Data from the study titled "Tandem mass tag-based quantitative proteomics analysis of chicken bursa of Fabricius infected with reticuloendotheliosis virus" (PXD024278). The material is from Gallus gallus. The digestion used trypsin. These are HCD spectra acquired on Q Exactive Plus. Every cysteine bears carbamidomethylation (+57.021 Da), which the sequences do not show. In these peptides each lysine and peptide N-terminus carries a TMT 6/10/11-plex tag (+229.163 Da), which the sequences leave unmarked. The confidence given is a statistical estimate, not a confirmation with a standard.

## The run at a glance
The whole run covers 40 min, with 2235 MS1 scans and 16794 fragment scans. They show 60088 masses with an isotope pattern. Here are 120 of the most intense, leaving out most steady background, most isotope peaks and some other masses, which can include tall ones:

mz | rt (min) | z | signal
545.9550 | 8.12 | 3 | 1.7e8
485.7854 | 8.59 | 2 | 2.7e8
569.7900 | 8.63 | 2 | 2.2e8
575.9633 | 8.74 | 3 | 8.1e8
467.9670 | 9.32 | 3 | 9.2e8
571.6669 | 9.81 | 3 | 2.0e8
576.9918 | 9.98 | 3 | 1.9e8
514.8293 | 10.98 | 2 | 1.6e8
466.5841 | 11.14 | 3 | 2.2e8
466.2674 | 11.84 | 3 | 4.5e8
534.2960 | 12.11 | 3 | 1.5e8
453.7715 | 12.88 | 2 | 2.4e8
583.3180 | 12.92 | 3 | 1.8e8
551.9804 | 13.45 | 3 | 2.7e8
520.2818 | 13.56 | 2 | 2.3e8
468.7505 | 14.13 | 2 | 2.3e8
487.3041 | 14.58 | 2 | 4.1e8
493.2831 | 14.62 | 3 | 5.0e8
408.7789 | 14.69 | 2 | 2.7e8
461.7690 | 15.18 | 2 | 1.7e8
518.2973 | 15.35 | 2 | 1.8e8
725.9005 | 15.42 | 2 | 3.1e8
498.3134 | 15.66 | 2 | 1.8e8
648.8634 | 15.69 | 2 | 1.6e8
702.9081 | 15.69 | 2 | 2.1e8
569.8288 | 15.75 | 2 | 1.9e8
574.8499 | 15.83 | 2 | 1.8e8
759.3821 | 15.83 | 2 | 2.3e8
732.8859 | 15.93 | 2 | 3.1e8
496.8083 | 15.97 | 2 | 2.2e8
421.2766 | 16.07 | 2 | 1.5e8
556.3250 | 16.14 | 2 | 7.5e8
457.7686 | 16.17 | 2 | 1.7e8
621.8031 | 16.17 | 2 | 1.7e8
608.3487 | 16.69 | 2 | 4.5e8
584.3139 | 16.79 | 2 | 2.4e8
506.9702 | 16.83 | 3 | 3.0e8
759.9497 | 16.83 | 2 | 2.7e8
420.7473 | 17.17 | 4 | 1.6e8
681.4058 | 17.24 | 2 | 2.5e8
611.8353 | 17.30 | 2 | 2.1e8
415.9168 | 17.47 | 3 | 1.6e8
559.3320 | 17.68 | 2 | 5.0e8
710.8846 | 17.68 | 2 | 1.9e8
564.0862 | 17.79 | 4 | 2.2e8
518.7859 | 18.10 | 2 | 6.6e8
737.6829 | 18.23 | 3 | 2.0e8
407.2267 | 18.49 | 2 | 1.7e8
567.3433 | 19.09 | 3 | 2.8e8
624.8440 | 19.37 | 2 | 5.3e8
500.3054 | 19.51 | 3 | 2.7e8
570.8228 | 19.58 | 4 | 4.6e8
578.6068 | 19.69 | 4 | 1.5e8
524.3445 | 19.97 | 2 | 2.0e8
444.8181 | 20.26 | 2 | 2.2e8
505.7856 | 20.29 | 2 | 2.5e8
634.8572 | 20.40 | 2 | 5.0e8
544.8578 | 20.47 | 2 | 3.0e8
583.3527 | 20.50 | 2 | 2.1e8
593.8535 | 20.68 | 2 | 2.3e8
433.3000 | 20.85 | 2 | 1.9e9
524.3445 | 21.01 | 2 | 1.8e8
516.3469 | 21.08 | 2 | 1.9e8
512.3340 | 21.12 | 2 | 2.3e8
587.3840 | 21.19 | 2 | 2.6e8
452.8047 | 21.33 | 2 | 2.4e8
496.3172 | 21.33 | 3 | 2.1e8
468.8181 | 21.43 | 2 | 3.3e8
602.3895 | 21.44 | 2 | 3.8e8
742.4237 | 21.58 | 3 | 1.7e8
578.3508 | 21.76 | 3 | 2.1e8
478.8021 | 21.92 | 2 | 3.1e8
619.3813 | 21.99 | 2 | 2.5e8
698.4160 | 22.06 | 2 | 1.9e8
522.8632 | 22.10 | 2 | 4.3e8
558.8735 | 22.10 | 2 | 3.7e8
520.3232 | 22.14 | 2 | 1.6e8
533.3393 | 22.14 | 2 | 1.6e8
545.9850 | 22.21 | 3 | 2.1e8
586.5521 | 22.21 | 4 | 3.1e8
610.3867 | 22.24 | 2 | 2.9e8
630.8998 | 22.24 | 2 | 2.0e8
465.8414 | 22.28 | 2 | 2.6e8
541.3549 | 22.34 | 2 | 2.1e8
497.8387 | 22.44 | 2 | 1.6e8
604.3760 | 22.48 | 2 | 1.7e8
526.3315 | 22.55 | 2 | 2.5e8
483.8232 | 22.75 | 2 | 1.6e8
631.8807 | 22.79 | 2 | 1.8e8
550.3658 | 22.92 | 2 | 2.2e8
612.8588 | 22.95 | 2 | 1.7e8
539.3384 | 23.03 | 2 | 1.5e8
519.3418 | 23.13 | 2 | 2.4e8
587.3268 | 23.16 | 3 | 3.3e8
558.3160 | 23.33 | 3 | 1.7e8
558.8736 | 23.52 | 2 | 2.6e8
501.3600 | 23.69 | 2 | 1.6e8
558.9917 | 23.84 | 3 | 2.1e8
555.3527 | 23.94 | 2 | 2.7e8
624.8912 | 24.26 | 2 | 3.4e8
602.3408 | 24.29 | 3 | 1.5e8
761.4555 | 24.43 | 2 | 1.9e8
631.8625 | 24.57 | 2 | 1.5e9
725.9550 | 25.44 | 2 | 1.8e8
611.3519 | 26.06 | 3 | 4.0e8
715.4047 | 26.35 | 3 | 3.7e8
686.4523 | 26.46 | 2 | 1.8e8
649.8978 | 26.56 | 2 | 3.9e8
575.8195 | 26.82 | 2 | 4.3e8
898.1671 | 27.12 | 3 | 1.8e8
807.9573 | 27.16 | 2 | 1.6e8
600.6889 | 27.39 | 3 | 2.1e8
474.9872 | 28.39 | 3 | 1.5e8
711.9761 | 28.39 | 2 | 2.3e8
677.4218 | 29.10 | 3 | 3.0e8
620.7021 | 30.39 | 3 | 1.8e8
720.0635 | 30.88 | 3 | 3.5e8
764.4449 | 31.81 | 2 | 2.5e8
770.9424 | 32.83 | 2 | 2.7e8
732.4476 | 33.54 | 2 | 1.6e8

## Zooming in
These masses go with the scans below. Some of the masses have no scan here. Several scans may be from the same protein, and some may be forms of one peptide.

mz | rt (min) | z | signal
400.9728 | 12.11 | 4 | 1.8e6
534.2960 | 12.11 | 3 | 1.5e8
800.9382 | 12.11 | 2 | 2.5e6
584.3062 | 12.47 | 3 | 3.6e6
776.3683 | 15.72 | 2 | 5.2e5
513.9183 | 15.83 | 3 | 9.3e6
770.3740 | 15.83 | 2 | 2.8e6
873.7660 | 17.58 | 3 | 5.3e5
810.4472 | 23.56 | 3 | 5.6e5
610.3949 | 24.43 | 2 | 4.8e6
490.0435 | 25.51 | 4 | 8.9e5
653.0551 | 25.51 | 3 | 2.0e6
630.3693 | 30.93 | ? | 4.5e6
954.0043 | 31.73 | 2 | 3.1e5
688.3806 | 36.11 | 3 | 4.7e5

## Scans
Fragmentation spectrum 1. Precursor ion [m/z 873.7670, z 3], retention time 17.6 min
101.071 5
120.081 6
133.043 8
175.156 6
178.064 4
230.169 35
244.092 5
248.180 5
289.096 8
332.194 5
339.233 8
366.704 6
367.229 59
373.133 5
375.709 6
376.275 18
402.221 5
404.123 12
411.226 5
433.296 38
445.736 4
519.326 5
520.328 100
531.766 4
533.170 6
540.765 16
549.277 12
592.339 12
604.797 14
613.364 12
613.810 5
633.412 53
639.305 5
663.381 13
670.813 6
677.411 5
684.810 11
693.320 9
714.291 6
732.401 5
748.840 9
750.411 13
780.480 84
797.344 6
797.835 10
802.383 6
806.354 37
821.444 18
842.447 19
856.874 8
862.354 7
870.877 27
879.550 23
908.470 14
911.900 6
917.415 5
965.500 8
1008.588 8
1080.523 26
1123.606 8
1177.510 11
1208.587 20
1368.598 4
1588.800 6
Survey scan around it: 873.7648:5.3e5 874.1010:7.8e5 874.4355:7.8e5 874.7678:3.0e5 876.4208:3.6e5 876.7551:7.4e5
Peptide: HPQASASGDQCQDEVFISGK
Reliability: 99%
Protein: Erbin (ERBIN, A0A8V0YHK9)
Fragment assignments:
101.07: imm(Q)
120.08: imm(F)
133.04: imm(C(cam))
230.17: tag ion
244.09: DQ internal
289.10: QC internal
332.19: b4++
339.23: a1
366.70: b5-H2O++
367.23: b1
373.13: QDE internal
375.71: b5++
376.28: y1
402.22: b6-H2O++
404.12: DQC internal
411.23: b6++
433.30: y2
445.74: b7-H2O++
520.33: y3
531.77: b9-H2O++
540.77: b9++
592.34: b3
604.80: b10++
633.41: y4
663.38: b4
684.81: b11++
732.40: b5-H2O
748.84: b12++
750.41: b5
780.48: y5
797.34: b13-H2O++
797.84: b13-NH3++
806.35: b13++
821.44: b6
862.35: b14-NH3++
870.88: b14++
879.55: y6
908.47: b7
911.90: b15-NH3++
965.50: b8
1008.59: y7
1080.52: b9
1123.61: y8
1208.59: b10
1368.60: b11

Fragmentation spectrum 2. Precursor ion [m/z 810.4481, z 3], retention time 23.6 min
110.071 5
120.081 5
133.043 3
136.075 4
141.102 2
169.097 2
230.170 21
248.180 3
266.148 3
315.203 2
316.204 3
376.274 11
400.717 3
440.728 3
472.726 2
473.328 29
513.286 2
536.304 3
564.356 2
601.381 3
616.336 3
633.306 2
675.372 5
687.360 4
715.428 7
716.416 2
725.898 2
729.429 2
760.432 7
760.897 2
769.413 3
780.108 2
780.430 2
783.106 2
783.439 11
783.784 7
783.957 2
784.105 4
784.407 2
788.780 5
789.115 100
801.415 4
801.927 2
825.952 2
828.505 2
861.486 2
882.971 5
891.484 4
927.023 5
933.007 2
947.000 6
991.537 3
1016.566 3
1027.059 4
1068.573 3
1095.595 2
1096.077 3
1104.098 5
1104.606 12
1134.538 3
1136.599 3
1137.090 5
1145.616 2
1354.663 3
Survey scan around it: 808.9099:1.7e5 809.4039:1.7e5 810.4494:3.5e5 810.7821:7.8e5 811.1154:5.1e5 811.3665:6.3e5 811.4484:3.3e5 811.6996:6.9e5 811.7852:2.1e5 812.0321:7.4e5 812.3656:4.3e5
Peptide: M[Oxidation]AEMRPPLIETSINQPK
Reliability: 95%
Protein: Erbin (ERBIN, A0A8V0YHK9)
Fragment assignments:
230.17: tag ion
376.27: y1
472.73: b6-NH3++
473.33: y2
513.29: b3-CH4SO
601.38: y3
715.43: y4
783.44: y12++
801.42: b12++
828.51: y5
861.49: y13++
927.02: y14++
991.54: y15++
1016.57: y7
1027.06: y16++
1145.62: y8

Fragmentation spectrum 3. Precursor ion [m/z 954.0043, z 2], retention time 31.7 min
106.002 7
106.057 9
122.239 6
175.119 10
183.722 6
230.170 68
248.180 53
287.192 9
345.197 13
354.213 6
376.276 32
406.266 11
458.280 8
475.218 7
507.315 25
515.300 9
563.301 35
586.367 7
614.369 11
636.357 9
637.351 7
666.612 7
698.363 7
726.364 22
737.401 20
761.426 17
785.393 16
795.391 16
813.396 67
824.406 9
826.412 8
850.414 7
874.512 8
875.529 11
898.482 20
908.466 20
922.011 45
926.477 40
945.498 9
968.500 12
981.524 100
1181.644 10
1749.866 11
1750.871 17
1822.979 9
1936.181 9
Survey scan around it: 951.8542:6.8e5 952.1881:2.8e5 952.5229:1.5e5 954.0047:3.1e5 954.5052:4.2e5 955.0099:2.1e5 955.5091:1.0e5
Peptide: GFEYSIPFTEMK
Reliability: 99%
Protein: Tenascin X B (TNXB, A5HUM6)
Fragment assignments:
230.17: tag ion
287.19: b1
376.28: y1
406.27: a2
475.22: PFTE internal
507.32: y2
563.30: b3
636.36: y3
726.36: b4
737.40: y4
795.39: b5-H2O
813.40: b5
898.48: a6
908.47: b6-H2O
926.48: b6
945.50: parent-NH3++
981.52: y6
1181.64: y8

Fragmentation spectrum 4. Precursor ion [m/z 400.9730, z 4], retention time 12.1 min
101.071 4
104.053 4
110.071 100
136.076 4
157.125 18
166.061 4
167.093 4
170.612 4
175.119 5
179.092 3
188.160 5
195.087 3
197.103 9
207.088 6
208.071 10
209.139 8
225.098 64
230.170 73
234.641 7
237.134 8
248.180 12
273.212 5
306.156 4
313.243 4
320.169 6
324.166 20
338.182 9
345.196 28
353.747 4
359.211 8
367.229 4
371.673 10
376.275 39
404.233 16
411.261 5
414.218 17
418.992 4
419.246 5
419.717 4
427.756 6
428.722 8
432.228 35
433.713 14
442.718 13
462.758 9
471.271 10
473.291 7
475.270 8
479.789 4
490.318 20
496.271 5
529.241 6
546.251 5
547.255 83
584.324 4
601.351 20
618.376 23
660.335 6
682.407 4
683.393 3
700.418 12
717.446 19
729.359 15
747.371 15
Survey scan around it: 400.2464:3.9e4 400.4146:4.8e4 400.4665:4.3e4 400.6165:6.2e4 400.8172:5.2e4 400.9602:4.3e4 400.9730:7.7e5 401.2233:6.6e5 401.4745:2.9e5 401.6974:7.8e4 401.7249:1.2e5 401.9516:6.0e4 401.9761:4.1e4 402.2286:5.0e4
Peptide: DSDLSHVQNK
Reliability: 99%
Protein: Synaptotagmin binding cytoplasmic RNA interacting protein (SYNCRIP, A0A3Q2UAF8)
Fragment assignments:
101.07: imm(Q)
110.07: imm(H)
197.10: SH-CO internal
207.09: SH-H2O internal
209.14: HV-CO internal
225.10: SH internal
230.17: tag ion
237.13: HV internal
306.16: SHV-H2O internal
320.17: LSH-H2O internal
324.17: SHV internal
338.18: LSH internal
345.20: b1
376.28: y1
404.23: a2
414.22: b2-H2O
419.25: y5-NH3++
427.76: y5++
432.23: b2
433.71: b6-H2O++
442.72: b6++
462.76: y6-NH3++
471.27: y6++
473.29: y2-NH3
490.32: y2
529.24: b3-H2O
547.26: b3
601.35: y3-NH3
618.38: y3
660.34: b4
700.42: y4-NH3
717.45: y4
729.36: b5-H2O
747.37: b5

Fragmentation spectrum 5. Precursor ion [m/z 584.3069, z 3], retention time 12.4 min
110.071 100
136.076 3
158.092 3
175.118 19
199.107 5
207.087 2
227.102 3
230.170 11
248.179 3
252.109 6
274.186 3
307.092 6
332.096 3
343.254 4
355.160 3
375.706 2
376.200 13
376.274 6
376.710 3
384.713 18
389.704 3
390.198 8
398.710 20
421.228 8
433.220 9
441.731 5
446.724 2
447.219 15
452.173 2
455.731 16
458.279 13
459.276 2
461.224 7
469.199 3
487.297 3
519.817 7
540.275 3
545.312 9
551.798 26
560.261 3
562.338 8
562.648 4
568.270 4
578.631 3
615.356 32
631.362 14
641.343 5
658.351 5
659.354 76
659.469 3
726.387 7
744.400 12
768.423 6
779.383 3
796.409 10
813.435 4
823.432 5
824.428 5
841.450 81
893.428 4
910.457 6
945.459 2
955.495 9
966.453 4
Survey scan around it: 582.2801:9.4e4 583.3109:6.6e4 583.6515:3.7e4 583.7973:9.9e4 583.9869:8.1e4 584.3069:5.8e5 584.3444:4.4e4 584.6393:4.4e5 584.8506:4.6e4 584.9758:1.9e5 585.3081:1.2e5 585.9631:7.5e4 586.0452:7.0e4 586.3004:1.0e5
Peptide: LDSNHNPEGANVVR
Reliability: 99%
Protein: Erbin (ERBIN, A0A8V0YHK9)
Fragment assignments:
110.07: imm(H)
158.09: y1-NH3
175.12: y1
199.11: PE-CO internal
227.10: PE internal
230.17: tag ion
252.11: NH internal
274.19: y2
343.25: b1
355.16: PEGA internal
389.70: b5-H2O++
390.20: b5-NH3++
398.71: b5++
421.23: y8++
446.72: b6-H2O++
447.22: b6-NH3++
455.73: b6++
458.28: b2
469.20: PEGAN internal
487.30: y4
545.31: b3
560.26: b8-NH3++
568.27: PEGANV internal
578.63: parent-NH3+++
615.36: y6
631.36: a4
641.34: b4-H2O
659.35: b4
726.39: y7-H2O
744.40: y7
768.42: a5
779.38: b5-NH3
796.41: b5
823.43: y8-H2O
824.43: y8-NH3
841.45: y8
893.43: b6-NH3
910.46: b6
955.50: y9

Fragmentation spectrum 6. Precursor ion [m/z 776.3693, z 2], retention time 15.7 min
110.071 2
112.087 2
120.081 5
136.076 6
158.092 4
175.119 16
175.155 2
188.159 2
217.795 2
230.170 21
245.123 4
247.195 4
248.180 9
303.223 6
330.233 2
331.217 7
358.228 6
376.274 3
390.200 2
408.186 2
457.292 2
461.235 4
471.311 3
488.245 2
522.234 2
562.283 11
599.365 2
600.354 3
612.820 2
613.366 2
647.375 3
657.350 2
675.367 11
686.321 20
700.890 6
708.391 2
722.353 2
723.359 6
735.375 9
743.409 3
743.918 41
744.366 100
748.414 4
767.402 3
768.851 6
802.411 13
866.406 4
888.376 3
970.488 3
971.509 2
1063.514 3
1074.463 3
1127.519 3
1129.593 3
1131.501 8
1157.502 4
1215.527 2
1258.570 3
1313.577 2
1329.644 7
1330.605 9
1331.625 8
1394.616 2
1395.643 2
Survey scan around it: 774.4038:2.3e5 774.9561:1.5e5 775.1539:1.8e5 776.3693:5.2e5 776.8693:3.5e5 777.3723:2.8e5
Peptide: TM[Oxidation]SVSDFNYSR
Reliability: 75%
Protein: Erbin (ERBIN, A0A8V0YHK9), if the peptide is right
Fragment assignments:
112.09: imm(R-NH3)
120.08: imm(F)
136.08: imm(Y)
158.09: y1-NH3
175.12: y1
230.17: tag ion
245.12: y2-NH3
303.22: a1
331.22: b1
408.19: y3-NH3
522.23: y4-NH3
600.35: b4-CH4SO
686.32: y5
744.37: parent-CH4SO++
802.41: b6-CH4SO
866.41: b6
888.38: y7
1063.51: b8-CH4SO
1074.46: y9
1127.52: b8

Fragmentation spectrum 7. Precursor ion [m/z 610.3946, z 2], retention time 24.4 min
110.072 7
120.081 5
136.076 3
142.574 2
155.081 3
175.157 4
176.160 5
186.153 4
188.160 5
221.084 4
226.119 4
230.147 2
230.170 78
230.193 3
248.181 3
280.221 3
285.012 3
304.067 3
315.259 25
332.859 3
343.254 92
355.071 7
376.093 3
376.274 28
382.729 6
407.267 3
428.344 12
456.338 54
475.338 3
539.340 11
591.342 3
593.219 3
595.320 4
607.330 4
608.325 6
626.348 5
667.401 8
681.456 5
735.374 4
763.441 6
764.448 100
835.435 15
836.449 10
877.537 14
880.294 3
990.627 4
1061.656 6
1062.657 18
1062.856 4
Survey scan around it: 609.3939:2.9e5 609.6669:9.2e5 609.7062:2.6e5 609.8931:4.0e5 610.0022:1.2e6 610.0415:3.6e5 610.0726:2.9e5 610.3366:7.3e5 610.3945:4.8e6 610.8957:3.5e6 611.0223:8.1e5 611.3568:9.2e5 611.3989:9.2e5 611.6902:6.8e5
Peptide: LIPGAYK
Reliability: 60%
Protein: DNA helicase (A0A8V0X742), if the peptide is right
Fragment assignments:
136.08: imm(Y)
155.08: PG internal
226.12: PGA internal
230.17: tag ion
315.26: a1
343.25: b1
376.27: y1
382.73: y5++
428.34: a2
456.34: b2
539.34: y2
667.40: y4
681.46: b5
764.45: y5
877.54: y6

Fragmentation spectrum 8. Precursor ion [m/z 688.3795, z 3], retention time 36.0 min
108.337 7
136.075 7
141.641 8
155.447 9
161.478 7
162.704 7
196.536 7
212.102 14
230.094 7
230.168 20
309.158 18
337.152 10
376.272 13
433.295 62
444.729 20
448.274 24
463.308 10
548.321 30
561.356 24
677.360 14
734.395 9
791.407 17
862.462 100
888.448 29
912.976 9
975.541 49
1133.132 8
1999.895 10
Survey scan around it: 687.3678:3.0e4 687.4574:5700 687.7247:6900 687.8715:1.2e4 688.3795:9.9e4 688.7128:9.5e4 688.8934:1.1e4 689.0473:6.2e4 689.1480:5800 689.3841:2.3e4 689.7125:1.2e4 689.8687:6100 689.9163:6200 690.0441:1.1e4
Peptide: AFIWDLISPNEN[Deamidated]GK
Reliability: 99%
Protein: DNA helicase (A0A8V0X742)
Fragment assignments:
212.10: PN internal
230.17: tag ion
376.27: y1
433.30: y2
444.73: y6++
448.27: b2
548.32: y3
561.36: b3
677.36: y4
791.41: y5
862.46: b5
888.45: y6
975.54: b6

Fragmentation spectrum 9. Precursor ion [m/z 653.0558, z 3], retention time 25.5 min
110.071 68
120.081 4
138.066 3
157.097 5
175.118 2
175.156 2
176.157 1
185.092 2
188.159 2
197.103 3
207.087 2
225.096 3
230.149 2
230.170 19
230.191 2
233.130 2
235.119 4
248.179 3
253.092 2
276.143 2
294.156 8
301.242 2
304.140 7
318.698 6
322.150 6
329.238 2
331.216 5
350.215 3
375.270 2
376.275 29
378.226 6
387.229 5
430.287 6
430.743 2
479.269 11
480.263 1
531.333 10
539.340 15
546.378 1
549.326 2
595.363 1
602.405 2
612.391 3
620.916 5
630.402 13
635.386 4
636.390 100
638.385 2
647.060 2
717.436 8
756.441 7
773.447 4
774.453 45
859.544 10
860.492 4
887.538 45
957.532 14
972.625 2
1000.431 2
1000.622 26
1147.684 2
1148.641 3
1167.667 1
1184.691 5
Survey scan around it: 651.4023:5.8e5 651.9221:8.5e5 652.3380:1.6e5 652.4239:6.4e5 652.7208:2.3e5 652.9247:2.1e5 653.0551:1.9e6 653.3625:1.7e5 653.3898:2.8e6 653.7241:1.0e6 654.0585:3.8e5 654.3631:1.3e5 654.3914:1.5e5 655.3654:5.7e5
Peptide: TVTVSGLLPSHPYK
Reliability: 99%
Protein: Tenascin X B (TNXB, A5HUM6)
Fragment assignments:
110.07: imm(H)
157.10: PS-CO internal
185.09: PS internal
197.10: SH-CO internal
207.09: SH-H2O internal
225.10: SH internal
230.17: tag ion
235.12: HP internal
304.14: PSH-H2O internal
318.70: y3++
322.15: PSH internal
331.22: b1
376.28: y1
387.23: y4++
430.29: b2
430.74: y5++
479.27: y6++
531.33: b3
539.34: y2
602.41: a4
612.39: b4-H2O
630.40: b4
636.39: y3
717.44: b5
756.44: b6-H2O
773.45: y4
774.45: b6
859.54: a7
887.54: b7
957.53: y6
972.63: a8
1000.62: b8

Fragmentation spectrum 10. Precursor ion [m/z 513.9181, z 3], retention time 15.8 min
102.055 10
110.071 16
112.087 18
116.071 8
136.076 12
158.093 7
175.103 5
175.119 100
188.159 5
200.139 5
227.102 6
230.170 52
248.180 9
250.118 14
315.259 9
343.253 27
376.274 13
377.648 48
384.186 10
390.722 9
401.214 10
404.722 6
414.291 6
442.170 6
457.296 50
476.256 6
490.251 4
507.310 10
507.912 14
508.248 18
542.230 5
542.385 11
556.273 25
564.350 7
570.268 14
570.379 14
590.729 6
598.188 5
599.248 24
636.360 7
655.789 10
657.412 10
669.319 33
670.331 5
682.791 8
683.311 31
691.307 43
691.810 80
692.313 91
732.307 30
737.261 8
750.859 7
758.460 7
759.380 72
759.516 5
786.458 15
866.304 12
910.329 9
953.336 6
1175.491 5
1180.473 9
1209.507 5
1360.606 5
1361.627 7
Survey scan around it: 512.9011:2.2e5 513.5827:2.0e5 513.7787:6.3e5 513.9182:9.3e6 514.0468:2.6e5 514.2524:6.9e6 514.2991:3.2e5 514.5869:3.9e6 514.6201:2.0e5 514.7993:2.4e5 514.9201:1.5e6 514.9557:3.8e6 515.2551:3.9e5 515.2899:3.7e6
Peptide: INISEGNCPER with a sodium ion in place of a proton (+21.982 Da); the site is not settled
Reliability: 90%
Protein: Poly(rC) binding protein 2 (PCBP2, A0A8V1A118)
Fragment assignments:
102.06: imm(E)
112.09: imm(R-NH3)
158.09: y1-NH3
175.12: y1
230.17: tag ion
315.26: a1
343.25: b1
384.19: y3-NH3
401.21: y3
442.17: y7++
457.30: b2
507.91: parent-H2O+++
508.25: parent-H2O+++ M+1
542.23: y9++
542.39: a3
570.38: b3
599.25: y10++
657.41: b4
732.31: y6
866.30: y7-NH3
953.34: y8-NH3
1180.47: y10-NH3

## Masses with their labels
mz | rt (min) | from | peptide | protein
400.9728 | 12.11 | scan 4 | DSDLSHVQNK | SYNCRIP
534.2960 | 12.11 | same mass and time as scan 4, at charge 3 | DSDLSHVQNK | SYNCRIP
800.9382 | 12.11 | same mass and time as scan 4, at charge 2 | DSDLSHVQNK | SYNCRIP
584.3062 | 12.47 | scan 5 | LDSNHNPEGANVVR | ERBIN
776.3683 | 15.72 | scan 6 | TM[Oxidation]SVSDFNYSR (uncertain) | ERBIN, if the peptide is right
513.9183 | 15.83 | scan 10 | INISEGNCPER + a sodium ion in place of a proton (+21.982 Da) (site open) | PCBP2
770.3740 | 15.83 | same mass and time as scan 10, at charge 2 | INISEGNCPER + a sodium ion in place of a proton (+21.982 Da) (site open) | PCBP2
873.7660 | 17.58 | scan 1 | HPQASASGDQCQDEVFISGK | ERBIN
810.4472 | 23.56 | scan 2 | M[Oxidation]AEMRPPLIETSINQPK | ERBIN
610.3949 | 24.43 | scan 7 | LIPGAYK (uncertain) | DNA helicase (A0A8V0X742), if the peptide is right
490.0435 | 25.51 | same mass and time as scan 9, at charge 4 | TVTVSGLLPSHPYK | TNXB
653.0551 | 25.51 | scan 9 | TVTVSGLLPSHPYK | TNXB
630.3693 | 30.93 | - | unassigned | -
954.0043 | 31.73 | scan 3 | GFEYSIPFTEMK | TNXB
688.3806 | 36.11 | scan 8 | AFIWDLISPNEN[Deamidated]GK | DNA helicase (A0A8V0X742)

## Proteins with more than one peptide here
- Scans 1, 2 and 5: 3 peptides of Erbin (ERBIN, A0A8V0YHK9). These scans cover residues 607-623, 953-966 and 1263-1282 of its 1467 residues. Scan 6 may belong here too.
- Scans 3 and 9: 2 peptides of Tenascin X B (TNXB, A5HUM6). These scans cover residues 894-907 and 2087-2098 of its 2104 residues.